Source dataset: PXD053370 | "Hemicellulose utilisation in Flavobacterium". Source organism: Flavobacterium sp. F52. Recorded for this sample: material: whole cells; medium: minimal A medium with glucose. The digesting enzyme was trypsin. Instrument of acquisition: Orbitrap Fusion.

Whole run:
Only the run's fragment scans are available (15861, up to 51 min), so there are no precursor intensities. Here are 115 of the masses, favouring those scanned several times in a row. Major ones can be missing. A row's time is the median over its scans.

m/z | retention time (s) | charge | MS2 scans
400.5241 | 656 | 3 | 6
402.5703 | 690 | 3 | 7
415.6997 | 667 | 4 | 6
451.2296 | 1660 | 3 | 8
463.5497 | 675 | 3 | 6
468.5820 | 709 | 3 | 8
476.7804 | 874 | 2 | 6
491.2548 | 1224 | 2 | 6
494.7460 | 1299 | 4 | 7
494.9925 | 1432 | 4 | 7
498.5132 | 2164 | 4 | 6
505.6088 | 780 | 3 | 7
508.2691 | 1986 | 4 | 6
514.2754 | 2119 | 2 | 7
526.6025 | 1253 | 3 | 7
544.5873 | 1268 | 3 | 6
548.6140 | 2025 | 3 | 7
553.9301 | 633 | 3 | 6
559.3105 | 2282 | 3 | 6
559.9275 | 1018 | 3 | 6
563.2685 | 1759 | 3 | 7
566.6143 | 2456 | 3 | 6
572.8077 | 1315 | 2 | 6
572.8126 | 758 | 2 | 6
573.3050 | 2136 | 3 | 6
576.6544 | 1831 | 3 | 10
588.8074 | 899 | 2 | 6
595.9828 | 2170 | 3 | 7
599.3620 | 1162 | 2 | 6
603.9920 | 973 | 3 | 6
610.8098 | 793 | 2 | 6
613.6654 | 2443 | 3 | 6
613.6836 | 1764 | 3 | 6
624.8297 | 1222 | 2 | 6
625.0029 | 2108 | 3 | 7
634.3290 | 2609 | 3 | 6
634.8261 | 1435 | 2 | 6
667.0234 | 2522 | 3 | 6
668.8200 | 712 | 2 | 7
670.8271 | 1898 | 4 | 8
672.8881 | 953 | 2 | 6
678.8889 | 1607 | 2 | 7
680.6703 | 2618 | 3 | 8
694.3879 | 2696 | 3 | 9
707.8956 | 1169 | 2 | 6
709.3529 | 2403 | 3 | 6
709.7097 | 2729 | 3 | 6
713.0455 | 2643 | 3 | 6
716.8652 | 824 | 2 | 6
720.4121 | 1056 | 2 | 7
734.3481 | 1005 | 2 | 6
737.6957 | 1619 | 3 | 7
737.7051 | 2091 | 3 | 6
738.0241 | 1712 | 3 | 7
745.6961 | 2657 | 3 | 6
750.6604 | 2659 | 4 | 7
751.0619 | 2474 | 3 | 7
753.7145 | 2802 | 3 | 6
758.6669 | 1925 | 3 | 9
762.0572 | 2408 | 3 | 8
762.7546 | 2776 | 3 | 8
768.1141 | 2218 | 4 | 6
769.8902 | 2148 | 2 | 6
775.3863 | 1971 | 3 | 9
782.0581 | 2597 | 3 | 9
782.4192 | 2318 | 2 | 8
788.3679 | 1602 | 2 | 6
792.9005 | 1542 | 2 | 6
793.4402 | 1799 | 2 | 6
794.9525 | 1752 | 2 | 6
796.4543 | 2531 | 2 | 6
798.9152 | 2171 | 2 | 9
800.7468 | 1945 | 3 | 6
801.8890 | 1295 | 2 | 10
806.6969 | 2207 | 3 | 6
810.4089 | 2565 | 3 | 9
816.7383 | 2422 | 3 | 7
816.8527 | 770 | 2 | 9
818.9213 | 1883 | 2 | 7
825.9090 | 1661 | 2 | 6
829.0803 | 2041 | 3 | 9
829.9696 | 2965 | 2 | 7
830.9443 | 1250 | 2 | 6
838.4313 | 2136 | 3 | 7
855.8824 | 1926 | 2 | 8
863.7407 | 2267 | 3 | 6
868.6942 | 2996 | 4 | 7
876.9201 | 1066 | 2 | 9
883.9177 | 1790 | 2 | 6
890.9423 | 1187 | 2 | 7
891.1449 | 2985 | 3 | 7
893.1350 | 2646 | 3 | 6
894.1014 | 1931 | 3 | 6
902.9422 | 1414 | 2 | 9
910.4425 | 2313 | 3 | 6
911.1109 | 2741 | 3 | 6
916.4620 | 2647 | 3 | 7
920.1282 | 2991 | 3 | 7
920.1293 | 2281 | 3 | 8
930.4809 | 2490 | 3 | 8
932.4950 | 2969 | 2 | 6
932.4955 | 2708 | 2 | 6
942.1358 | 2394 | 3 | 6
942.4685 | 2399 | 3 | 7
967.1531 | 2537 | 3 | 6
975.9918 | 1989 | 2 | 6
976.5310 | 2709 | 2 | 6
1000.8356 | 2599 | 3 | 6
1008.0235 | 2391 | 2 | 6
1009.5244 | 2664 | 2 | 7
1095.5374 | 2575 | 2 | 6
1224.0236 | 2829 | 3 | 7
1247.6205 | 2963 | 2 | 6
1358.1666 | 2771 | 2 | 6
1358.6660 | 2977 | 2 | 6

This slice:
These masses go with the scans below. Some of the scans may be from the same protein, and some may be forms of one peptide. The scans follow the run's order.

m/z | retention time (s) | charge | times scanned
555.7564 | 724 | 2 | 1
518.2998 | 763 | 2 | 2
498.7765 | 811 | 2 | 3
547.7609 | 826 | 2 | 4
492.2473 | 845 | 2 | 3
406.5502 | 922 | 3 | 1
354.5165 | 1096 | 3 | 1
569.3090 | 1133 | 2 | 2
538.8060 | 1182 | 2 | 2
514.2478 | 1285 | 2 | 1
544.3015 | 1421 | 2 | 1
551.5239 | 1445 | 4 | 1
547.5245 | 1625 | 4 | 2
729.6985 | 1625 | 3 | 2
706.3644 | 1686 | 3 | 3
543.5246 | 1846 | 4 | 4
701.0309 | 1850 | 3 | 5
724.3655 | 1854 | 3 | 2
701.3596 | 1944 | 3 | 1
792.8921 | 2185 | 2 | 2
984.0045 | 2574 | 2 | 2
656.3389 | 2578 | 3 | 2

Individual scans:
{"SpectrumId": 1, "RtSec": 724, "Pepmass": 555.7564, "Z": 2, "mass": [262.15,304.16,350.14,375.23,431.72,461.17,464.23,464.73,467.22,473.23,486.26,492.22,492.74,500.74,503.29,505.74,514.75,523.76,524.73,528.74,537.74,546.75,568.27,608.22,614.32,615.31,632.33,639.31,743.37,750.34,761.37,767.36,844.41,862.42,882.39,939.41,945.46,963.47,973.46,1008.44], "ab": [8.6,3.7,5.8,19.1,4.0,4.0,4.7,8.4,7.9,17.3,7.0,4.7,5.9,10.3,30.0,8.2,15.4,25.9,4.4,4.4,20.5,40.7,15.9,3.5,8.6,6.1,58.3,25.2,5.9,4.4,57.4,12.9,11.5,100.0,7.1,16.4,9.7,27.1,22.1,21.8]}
Best candidate: M[+15.9949]TTEEQISR (secure)
Annotated peaks: y2 262.15, b3 350.14, y3 375.23, y7++ 431.72, b4-H2O 461.17, y8-H2O++ 473.23, y4-NH3 486.26, y4 503.29, precursor-CH4SO++ 523.76, precursor-H2O++ 546.75, b5 608.22, y5-H2O 614.32, y5-NH3 615.31, y5 632.33, y6-H2O 743.37, y6 761.37, y7-H2O 844.41, y7 862.42, y8-H2O 945.46, y8 963.47

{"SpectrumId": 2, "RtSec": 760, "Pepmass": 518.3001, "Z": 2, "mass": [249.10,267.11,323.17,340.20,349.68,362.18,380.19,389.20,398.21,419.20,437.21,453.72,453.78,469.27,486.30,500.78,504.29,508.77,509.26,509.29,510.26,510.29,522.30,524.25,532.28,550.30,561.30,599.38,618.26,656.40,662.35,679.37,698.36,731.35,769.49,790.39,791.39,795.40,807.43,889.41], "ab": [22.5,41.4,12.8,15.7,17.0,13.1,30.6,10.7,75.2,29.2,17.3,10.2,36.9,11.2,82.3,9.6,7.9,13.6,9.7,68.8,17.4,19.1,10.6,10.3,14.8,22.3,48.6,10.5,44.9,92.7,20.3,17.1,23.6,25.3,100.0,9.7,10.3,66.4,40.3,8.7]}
Best candidate: EHLGLPNKK (secure)
Annotated peaks: b2-H2O 249.10, b2 267.11, int(PNK) 340.20, b3-H2O 362.18, b3 380.19, b4-H2O 419.20, b4 437.21, y8++ 453.78, y4-NH3 469.27, y4 486.30, precursor-H2O++ 509.29, a5 522.30, b5-H2O 532.28, b5 550.30, y5 599.38, y6 656.40, y7 769.49

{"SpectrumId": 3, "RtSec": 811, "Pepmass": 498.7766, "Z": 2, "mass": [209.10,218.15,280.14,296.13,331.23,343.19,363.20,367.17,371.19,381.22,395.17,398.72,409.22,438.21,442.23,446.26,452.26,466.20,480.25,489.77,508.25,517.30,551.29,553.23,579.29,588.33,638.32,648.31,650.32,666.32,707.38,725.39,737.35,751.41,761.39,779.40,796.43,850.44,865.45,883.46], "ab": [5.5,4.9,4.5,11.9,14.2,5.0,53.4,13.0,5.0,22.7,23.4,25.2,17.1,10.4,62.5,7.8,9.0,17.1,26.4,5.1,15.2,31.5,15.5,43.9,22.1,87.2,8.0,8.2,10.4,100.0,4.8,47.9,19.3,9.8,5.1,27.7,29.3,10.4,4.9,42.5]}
Best candidate: ISAHAADLAK (secure)
Annotated peaks: int(AH) 209.10, y2 218.15, int(AHA) 280.14, int(SAH) 296.13, y3 331.23, y7++ 363.20, int(SAHA) 367.17, int(AADL) 371.19, a4 381.22, int(HAAD) 395.17, y8++ 398.72, b4 409.22, y9++ 442.23, y4 446.26, a5 452.26, b5 480.25, precursor-H2O++ 489.77, y5 517.30, b6 551.29, y6 588.33, a7 638.32, b7-H2O 648.31, b7 666.32, y7-H2O 707.38, y7 725.39, a8 751.41, b8-H2O 761.39, b8 779.40, y8 796.43, b9 850.44, y9-H2O 865.45, y9 883.46

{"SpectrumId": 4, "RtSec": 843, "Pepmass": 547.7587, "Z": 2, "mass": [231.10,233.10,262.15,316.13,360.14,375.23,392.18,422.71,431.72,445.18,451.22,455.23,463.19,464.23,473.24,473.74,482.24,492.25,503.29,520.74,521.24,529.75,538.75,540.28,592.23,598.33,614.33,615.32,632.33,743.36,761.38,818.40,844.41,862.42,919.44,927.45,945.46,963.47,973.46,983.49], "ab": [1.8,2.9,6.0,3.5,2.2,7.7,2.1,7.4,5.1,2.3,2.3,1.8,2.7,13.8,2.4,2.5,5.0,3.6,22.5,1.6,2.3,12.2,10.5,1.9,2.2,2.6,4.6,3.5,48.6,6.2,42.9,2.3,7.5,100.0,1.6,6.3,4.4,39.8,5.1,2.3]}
Relative to scan 1, the neutral mass is about 16.00 Da lighter. The peaks in common include scan 1's y2, y3, y4, y5, y6, y7, y7++ and y8. Moved by the same mass: that scan's b5 to 592.23.
Best candidate: MTTEEQISR (secure)
Annotated peaks: b2 233.10, y2 262.15, b3-H2O 316.13, int(TEE) 360.14, y3 375.23, y7-H2O++ 422.71, y7++ 431.72, b4-H2O 445.18, b4 463.19, y8-H2O++ 473.24, y8-H2O++ M+1 473.74, y8++ 482.24, y4 503.29, precursor-H2O++ 538.75, b5 592.23, y5-H2O 614.33, y5 632.33, y6-H2O 743.36, y6 761.38, y7-H2O 844.41, y7 862.42, y8-H2O 945.46, y8 963.47

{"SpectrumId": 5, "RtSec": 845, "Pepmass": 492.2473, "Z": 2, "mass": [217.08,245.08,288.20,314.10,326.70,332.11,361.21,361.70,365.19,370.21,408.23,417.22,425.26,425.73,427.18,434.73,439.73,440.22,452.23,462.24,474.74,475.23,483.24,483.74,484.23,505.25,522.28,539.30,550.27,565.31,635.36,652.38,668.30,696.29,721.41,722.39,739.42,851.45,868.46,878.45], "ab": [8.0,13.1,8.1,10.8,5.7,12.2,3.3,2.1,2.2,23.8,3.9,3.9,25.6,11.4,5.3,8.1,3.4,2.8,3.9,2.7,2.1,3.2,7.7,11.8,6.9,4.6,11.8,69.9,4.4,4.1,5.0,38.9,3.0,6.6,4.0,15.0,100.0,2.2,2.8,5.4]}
Best candidate: DESLNHLR (secure)
Annotated peaks: a2 217.08, b2 245.08, y2 288.20, b3-H2O 314.10, y5++ 326.70, b3 332.11, y6-H2O++ 361.21, y6-NH3++ 361.70, int(LNH) 365.19, y6++ 370.21, y3-NH3 408.23, y3 425.26, y7-H2O++ 425.73, b4-H2O 427.18, y7++ 434.73, precursor-H2O++ 483.24, precursor-NH3++ 483.74, y4-NH3 522.28, y4 539.30, y5-NH3 635.36, y5 652.38, a6 668.30, b6 696.29, y6-H2O 721.41, y6-NH3 722.39, y6 739.42, y7 868.46

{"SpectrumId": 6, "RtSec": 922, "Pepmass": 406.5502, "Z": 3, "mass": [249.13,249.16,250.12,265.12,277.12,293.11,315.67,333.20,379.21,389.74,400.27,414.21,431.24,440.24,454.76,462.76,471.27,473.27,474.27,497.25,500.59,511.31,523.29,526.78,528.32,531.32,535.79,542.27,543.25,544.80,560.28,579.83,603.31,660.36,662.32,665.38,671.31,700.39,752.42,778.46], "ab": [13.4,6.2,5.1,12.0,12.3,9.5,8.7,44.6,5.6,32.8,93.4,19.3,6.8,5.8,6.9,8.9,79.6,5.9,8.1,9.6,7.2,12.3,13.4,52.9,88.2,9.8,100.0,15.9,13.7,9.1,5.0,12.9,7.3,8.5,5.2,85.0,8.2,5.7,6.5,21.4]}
Best candidate: FEYLHQPKR (secure)
Annotated peaks: a2 249.13, int(EY-CO) 265.12, b2 277.12, int(EY) 293.11, y5++ 333.20, int(LHQ) 379.21, y6++ 389.74, y3 400.27, int(YLH) 414.21, y7-NH3++ 462.76, y7++ 471.27, y8-H2O++ 526.78, y4 528.32, y8++ 535.79, int(YLHQ) 542.27, int(EYLH) 543.25, y5 665.38, y6 778.46

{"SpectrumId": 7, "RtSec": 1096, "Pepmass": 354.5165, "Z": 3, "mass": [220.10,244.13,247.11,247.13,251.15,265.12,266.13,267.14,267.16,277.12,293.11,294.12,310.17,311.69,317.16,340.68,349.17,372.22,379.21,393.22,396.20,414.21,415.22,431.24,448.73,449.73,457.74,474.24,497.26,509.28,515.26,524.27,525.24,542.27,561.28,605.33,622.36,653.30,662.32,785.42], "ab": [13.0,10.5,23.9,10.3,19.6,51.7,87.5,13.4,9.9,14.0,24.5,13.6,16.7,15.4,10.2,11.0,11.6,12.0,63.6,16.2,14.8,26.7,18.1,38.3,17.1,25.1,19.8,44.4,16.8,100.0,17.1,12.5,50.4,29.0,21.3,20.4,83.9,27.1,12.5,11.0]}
Against scan 6, the neutral mass is about 156.10 Da lighter. Shared peaks include that scan's b2. Shifted by that mass, divided by the ion's charge: that scan's y4 to 372.22 (y3 here), y5 to 509.28 (y4 here), y6 to 622.36 (y5 here), y6++ to 311.69 (y5++ here), y7++ to 393.22 (y6++ here).
Best candidate: FEYLHQPK (secure)
Annotated peaks: b2 277.12, y5++ 311.69, y3 372.22, int(LHQ) 379.21, y6++ 393.22, int(YLH) 414.21, y7-H2O++ 448.73, y7++ 457.74, y4 509.28, int(YLHQ) 542.27, y5-NH3 605.33, y5 622.36, y6 785.42

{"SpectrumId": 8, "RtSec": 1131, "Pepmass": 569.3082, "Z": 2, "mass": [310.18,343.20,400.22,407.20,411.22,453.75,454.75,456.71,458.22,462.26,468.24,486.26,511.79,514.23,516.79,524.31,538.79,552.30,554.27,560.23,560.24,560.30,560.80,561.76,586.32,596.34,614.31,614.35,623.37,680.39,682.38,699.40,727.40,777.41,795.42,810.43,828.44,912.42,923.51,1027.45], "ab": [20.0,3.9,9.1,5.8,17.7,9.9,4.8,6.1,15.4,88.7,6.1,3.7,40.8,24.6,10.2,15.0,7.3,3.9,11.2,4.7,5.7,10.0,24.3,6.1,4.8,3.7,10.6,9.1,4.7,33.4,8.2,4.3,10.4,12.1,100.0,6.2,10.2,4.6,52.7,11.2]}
Best candidate: DVKDGVITYK (secure)
Annotated peaks: y2 310.18, b3 343.20, int(VKDG) 400.22, y3 411.22, y8-NH3++ 453.75, b4 458.22, y8++ 462.26, y9++ 511.79, y4 524.31, precursor-H2O++ 560.30, precursor-NH3++ 560.80, a6 586.32, b6 614.31, y5 623.37, y6 680.39, a7 699.40, b7 727.40, y7-H2O 777.41, y7 795.42, b8-H2O 810.43, b8 828.44, y8 923.51

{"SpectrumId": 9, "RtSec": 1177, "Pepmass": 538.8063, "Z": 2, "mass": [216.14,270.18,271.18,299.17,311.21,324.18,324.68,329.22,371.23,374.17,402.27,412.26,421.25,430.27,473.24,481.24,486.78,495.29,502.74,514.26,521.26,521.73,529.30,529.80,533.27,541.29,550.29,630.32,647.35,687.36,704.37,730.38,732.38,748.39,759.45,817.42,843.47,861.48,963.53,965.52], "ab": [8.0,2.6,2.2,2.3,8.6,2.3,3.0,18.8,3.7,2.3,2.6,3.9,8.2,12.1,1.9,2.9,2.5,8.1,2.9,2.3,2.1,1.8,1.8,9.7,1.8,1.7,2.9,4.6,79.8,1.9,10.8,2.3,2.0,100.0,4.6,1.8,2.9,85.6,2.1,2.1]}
Best candidate: SKITPEFVR (secure)
Annotated peaks: b2 216.14, b3-H2O 311.21, y5++ 324.18, b3 329.22, int(PEF) 374.17, a4 402.27, b4-H2O 412.26, y3 421.25, b4 430.27, int(PEFV) 473.24, y8-NH3++ 486.78, y8++ 495.29, precursor-H2O++ 529.80, y4-NH3 533.27, y4 550.29, y5-NH3 630.32, y5 647.35, y6-H2O 730.38, y6 748.39, y7-H2O 843.47, y7 861.48

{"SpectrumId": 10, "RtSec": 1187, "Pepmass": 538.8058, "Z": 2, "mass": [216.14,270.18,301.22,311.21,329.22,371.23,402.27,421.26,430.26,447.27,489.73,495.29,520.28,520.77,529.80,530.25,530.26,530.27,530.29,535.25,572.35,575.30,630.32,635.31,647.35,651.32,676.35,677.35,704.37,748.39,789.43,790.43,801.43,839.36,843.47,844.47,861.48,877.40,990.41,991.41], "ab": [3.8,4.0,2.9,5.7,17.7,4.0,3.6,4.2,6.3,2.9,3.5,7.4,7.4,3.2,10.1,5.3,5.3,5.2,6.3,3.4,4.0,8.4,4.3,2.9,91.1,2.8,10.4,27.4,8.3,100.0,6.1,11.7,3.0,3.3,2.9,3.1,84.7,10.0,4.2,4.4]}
The same precursor as scan 9 and at about the same time. The peaks in common include that scan's b2, b3, b4, y3, y5, y6, y7 and y8++.
Best candidate: SKITPEFVR (secure)
Annotated peaks: b2 216.14, a3 301.22, b3-H2O 311.21, b3 329.22, a4 402.27, y3 421.26, b4 430.26, y8++ 495.29, precursor-H2O++ 529.80, precursor-NH3++ 530.29, y5-NH3 630.32, y5 647.35, y6 748.39, y7-H2O 843.47, y7-H2O M+1 844.47, y7 861.48

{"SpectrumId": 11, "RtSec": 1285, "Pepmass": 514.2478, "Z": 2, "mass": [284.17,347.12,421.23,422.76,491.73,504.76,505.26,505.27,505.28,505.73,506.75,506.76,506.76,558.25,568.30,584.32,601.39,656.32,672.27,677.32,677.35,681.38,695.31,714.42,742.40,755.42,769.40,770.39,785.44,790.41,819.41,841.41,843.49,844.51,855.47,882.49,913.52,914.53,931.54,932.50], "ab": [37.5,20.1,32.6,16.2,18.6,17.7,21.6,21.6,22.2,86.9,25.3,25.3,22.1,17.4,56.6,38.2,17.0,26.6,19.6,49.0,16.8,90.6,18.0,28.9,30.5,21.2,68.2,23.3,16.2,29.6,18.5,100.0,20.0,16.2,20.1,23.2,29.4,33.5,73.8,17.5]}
Best candidate: WC[+57.0215]LFHHK (secure)
Annotated peaks: y2 284.17, b2 347.12, y3 421.23, precursor-NH3++ 505.73, y4 568.30, y5 681.38, y6 841.41

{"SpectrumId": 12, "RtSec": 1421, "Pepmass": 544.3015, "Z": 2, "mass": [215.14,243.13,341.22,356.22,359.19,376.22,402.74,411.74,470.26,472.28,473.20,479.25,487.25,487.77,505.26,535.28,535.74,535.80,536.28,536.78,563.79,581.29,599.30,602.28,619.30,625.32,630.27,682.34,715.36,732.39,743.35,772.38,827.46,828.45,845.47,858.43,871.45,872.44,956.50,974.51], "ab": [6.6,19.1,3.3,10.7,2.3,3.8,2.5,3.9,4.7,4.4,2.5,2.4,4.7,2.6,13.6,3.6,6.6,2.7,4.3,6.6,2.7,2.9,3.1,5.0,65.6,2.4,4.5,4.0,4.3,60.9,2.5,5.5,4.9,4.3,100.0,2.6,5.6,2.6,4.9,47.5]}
Best candidate: IELLNEQTK (secure)
Annotated peaks: a2 215.14, b2 243.13, int(LLN) 341.22, b3 356.22, y3-NH3 359.19, y3 376.22, int(ELLN) 470.26, int(NEQT) 473.20, y8-NH3++ 479.25, y4-H2O 487.25, y8++ 487.77, y4 505.26, precursor-NH3++ 535.80, y5-NH3 602.28, y5 619.30, y6-NH3 715.36, y6 732.39, y7-H2O 827.46, y7-NH3 828.45, y7 845.47, y8-H2O 956.50, y8 974.51

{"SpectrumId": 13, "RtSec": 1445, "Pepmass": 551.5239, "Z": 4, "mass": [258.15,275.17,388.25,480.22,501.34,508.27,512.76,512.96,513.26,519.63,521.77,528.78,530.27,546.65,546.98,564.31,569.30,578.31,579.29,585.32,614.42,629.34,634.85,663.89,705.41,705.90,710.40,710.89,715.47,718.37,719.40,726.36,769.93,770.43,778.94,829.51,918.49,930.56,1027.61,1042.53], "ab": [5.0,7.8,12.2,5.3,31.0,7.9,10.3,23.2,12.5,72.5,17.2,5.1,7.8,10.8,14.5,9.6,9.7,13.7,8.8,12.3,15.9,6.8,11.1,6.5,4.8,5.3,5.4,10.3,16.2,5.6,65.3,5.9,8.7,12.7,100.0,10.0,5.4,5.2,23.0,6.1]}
Best candidate: HDVQVFIEGPGHVPM[+15.9949]HM[+15.9949]IK (probable)
Annotated peaks: b4 480.22, y8++ 512.76, b9++ 513.26, b5 579.29, b6 726.36

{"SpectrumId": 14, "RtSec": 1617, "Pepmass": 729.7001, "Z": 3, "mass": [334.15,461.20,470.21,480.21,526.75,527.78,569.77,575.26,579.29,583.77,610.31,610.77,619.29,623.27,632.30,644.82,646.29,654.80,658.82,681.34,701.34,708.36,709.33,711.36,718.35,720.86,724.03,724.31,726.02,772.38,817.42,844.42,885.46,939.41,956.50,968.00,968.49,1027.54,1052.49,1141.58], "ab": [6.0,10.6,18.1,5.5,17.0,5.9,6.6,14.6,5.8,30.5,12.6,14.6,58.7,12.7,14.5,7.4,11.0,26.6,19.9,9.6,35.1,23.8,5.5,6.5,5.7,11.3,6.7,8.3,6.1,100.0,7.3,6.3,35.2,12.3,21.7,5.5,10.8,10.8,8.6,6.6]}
Best candidate: HDVQVFIEGPGHVPMHM[+15.9949]IK (uncertain); else HDVQVFIEGPGHVPM[+15.9949]HMIK (uncertain)
Same sequence; the site is what is uncertain.
Annotated peaks under the best match: b3-H2O 334.15, b4 480.21, b5 579.29, y11++ 610.31, b12++ 658.82, b13++ 708.36, b6-NH3 709.33, precursor-NH3+++ 724.03, y6 772.38, y17++ 968.00, b8 968.49

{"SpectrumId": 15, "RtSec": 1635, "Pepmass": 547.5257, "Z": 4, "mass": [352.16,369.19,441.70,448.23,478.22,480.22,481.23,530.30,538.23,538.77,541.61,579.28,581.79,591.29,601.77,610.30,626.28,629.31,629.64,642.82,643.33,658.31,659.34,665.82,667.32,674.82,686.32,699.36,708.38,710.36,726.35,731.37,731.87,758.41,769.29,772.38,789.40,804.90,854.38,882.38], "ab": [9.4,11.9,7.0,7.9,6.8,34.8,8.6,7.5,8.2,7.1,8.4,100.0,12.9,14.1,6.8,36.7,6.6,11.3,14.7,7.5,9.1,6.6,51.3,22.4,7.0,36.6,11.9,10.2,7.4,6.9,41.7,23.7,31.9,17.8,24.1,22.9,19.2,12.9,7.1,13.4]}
Against scan 13, the neutral mass is about 15.99 Da lighter. Shared peaks include scan 13's b4, b5 and b6.
Best candidate: HDVQVFIEGPGHVPMHM[+15.9949]IK (uncertain); else HDVQVFIEGPGHVPM[+15.9949]HMIK (uncertain)
Same sequence; the site is what is uncertain.
Annotated peaks under the best match: b3 352.16, b4 480.22, b5 579.28, y10++ 581.79, y11++ 610.30, int(PMHM[+15.9949]I) 626.28, y12-CH4SO++ 642.82, y12-CH4SO++ M+1 643.33, y12-H2O++ 665.82, y12++ 674.82, y13-CH4SO++ 699.36, y6-CH4SO 708.38, b6 726.35, y13++ 731.37, y13++ M+1 731.87, y6 772.38, y14++ 804.90

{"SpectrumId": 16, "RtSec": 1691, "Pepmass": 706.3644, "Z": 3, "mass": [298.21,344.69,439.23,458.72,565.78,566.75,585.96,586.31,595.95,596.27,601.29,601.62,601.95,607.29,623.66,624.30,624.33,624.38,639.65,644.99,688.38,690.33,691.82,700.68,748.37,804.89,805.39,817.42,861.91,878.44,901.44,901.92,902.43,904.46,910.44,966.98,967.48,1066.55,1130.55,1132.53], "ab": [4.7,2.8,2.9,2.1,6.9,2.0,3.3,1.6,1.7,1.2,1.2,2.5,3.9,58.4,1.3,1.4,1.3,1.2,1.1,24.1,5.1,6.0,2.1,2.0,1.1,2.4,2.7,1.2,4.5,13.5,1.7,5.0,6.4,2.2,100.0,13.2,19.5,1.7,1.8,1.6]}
Best candidate: AIIPNNINHPESEPM[+15.9949]IVGR (probable)
Annotated peaks: b3 298.21, y6++ 344.69, int(IPNN) 439.23, y10++ 565.78, y16+++ 607.29, y6-CH4SO 624.38, y17+++ 644.99, y6 688.38, int(PNNINH) 690.33, precursor-NH3+++ 700.68, y14++ 804.89, y14++ M+1 805.39, y7 817.42, y15++ 861.91, y16-CH4SO++ 878.44, y16-H2O++ 901.44, y16-NH3++ 901.92, y16-NH3++ M+1 902.43, y8 904.46, y16++ 910.44, y17++ 966.98, y17++ M+1 967.48, y10-CH4SO 1066.55, y10 1130.55

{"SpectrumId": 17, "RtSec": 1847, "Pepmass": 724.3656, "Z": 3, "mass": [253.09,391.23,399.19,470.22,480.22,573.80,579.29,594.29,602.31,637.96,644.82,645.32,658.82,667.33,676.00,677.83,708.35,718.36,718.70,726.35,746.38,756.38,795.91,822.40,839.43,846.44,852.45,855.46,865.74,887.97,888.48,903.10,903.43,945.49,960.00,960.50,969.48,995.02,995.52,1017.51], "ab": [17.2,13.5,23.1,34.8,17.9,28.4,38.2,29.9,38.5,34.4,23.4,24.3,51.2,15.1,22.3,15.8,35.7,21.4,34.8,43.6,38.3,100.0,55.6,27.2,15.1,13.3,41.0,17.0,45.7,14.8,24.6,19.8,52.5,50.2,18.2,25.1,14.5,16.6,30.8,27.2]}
Compared with scan 13, the neutral mass is about 31.99 Da lighter. The peaks in common include that scan's b4, b5 and b6.
Best candidate: HDVQVFIEGPGHVPMHMIK (secure)
Annotated peaks: b2 253.09, y3 391.23, b4 480.22, y10++ 573.80, b5 579.29, y11++ 602.31, b12++ 658.82, b13++ 708.35, precursor-H2O+++ 718.36, precursor-NH3+++ 718.70, b6 726.35, y6 756.38, b15++ 822.40, b7 839.43, y15++ 846.44, y7 855.46, y17++ 960.00, y17++ M+1 960.50, y18++ 1017.51

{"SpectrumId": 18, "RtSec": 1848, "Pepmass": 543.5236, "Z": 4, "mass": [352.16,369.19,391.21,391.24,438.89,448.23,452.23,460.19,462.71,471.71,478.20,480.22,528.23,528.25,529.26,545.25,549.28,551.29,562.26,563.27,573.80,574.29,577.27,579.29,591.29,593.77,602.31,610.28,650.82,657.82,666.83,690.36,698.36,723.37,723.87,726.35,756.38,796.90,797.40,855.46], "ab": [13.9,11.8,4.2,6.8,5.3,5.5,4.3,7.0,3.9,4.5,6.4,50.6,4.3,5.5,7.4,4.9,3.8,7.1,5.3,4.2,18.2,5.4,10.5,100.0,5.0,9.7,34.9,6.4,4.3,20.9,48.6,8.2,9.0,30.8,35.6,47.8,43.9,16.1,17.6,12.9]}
Same neutral mass as scan 17, at another charge and at about the same time. Shared peaks include scan 17's b4, b5, b6, y3, y6, y7, y10++ and y11++.
Best candidate: HDVQVFIEGPGHVPMHMIK (secure)
Annotated peaks: b3 352.16, int(PGHV) 391.21, y3 391.24, a4 452.23, b4 480.22, a5 551.29, b5-NH3 562.26, y10++ 573.80, b5 579.29, y11++ 602.31, int(PMHMI) 610.28, y12-H2O++ 657.82, y12++ 666.83, a6 698.36, y13++ 723.37, y13++ M+1 723.87, b6 726.35, y6 756.38, y14++ 796.90, y14++ M+1 797.40, y7 855.46

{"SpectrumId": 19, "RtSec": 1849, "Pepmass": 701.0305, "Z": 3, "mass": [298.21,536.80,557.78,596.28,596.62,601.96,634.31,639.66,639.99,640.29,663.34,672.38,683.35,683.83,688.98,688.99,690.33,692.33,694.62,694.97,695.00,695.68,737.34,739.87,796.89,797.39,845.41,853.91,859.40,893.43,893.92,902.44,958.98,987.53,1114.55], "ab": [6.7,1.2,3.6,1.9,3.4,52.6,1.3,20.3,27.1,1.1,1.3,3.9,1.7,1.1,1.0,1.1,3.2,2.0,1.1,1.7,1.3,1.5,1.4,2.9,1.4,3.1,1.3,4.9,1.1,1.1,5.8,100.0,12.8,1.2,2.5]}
Compared with scan 16, the neutral mass is about 16.00 Da lighter. Recurring here: scan 16's b3. Shifted by that mass, divided by the ion's charge: scan 16's y6 to 672.38, y10 to 1114.55, y10++ to 557.78, y14++ to 796.89, y15++ to 853.91.
Best candidate: AIIPNNINHPESEPMIVGR (probable)
Annotated peaks: b3 298.21, y10++ 557.78, y16+++ 601.96, y17+++ 639.66, y17+++ M+1 639.99, y6 672.38, int(PNNINH) 690.33, y13++ 739.87, y14++ 796.89, y15-NH3++ 845.41, y15++ 853.91, y16-H2O++ 893.43, y16-NH3++ 893.92, y16++ 902.44, y17++ 958.98, b9 987.53, y10 1114.55

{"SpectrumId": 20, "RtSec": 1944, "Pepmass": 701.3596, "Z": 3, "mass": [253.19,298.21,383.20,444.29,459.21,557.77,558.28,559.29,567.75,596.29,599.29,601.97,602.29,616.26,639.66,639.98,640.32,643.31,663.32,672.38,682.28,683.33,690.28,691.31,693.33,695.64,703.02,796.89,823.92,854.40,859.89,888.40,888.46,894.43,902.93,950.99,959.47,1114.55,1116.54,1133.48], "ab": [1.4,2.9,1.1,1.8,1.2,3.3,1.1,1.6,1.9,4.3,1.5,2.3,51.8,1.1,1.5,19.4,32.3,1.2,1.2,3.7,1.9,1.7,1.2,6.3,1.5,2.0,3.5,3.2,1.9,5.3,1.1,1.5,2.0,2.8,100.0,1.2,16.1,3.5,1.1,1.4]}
Compared with scan 19, this peptide measures about 0.99 Da heavier. The peaks in common include scan 19's b3, y6, y10, y10++ and y14++. Moved by the same mass, divided by the ion's charge: that scan's y15++ to 854.40, y16++ to 902.93, y16+++ to 602.29, y17++ to 959.47, y17+++ to 639.98.
Best candidate: AIIPN[+0.9840]NINHPESEPMIVGR (probable); else AIIPNN[+0.9840]INHPESEPMIVGR (outside chance)
Same sequence; the site is what is uncertain.
Annotated peaks under the best match: b3 298.21, y4 444.29, y10++ 557.77, b11-NH3++ 599.29, y16+++ 602.29, y17+++ 639.98, y17+++ M+1 640.32, y6 672.38, y12++ 683.33, int(PN[+0.9840]NINH) 691.31, y14++ 796.89, y15++ 854.40, y8 888.46, y16-NH3++ 894.43, y16++ 902.93, y17++ 959.47, y10 1114.55

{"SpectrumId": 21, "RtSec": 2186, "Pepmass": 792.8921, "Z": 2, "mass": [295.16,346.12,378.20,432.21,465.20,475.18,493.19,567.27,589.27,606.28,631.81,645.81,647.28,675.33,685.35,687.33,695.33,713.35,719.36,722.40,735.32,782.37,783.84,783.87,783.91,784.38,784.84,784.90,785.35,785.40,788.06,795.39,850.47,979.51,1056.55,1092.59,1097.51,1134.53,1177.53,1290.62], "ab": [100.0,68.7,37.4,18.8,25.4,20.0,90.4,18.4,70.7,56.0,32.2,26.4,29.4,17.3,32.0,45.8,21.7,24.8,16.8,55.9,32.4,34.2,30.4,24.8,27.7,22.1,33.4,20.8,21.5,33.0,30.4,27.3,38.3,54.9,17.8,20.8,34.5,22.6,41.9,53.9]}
Best candidate: SEEFIEQGKEIYI (secure)
Annotated peaks: y2 295.16, b3 346.12, a4 465.20, b4-H2O 475.18, b4 493.19, b10++ 589.27, b5 606.28, b11++ 645.81, y6 722.40, b6 735.32, precursor-NH3++ 784.38, y7 850.47, y8 979.51, y9 1092.59, b10 1177.53, b11 1290.62

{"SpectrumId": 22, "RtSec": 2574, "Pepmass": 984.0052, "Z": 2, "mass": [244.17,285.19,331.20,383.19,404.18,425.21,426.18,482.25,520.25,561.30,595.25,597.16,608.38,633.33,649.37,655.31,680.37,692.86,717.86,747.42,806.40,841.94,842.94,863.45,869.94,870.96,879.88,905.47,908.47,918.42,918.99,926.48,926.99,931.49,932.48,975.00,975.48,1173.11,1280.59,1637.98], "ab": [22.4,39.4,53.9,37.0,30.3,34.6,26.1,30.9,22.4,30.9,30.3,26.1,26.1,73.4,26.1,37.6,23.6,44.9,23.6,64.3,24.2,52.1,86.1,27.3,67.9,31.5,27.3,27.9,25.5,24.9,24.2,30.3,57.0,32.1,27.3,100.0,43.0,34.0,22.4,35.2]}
Best candidate: DLGPHIIDQAVC[+57.0215]LFGSPK (probable)
Annotated peaks: y2 244.17, y3 331.20, b4 383.19, b5 520.25, b6 633.33, y16++ 869.94, y17++ 926.48, precursor-H2O++ 975.00, precursor-NH3++ 975.48

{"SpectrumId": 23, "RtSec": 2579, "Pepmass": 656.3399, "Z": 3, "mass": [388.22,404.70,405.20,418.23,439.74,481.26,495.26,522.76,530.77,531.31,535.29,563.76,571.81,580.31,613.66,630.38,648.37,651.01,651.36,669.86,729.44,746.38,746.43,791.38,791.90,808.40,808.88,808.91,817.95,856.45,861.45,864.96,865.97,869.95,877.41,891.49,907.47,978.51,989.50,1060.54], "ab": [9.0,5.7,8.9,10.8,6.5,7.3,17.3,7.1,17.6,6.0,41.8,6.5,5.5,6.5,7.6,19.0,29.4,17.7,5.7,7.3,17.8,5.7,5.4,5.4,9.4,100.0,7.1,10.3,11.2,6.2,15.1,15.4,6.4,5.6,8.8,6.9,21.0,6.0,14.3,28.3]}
Best candidate: DLGPHIIDQAVC[+57.0215]LFGSPK (secure)
Annotated peaks: y4 388.22, y7++ 404.70, b9++ 495.26, b10++ 530.77, y5 535.29, b11++ 580.31, y6 648.37, b7 746.43, y7-NH3 791.38, y7 808.40, b8 861.45, y16++ 869.95, y8 907.47, y9 978.51, b9 989.50, b10 1060.54

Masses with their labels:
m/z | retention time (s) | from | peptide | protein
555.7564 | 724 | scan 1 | M[+15.9949]TTEEQISR | thiC
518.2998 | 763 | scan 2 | EHLGLPNKK | thiC
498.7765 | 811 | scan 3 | ISAHAADLAK | thiC
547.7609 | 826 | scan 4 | MTTEEQISR | thiC
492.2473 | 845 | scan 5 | DESLNHLR | thiC
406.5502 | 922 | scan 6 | FEYLHQPKR | thiC
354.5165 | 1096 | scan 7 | FEYLHQPK | thiC
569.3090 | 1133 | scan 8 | DVKDGVITYK | thiC
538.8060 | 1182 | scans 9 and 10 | SKITPEFVR | a variant or close relative of thiC
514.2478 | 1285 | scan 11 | WC[+57.0215]LFHHK | thiC
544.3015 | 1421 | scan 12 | IELLNEQTK | thiC
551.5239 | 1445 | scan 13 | HDVQVFIEGPGHVPM[+15.9949]HM[+15.9949]IK | thiC
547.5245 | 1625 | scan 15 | HDVQVFIEGPGHVPMHM[+15.9949]IK (site uncertain) | thiC
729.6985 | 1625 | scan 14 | HDVQVFIEGPGHVPMHM[+15.9949]IK (site uncertain) | thiC
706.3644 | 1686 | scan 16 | AIIPNNINHPESEPM[+15.9949]IVGR | thiC
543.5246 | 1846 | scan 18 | HDVQVFIEGPGHVPMHMIK | thiC
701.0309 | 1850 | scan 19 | AIIPNNINHPESEPMIVGR | thiC
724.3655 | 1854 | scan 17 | HDVQVFIEGPGHVPMHMIK | thiC
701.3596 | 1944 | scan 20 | AIIPN[+0.9840]NINHPESEPMIVGR (site uncertain) | thiC
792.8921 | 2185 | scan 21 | SEEFIEQGKEIYI | thiC
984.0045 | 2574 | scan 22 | DLGPHIIDQAVC[+57.0215]LFGSPK | -
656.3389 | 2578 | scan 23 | DLGPHIIDQAVC[+57.0215]LFGSPK | -

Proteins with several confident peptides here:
- Scans 1, 2, 3, 4, 5, 6, 7, 8, 9, 10, 11, 12, 13, 14, 15, 16, 17, 18, 19, 20 and 21: 13 peptides of Phosphomethylpyrimidine synthase (thiC, A0ABY0L5B1, Flavobacterium anhuiense) or of its close relatives.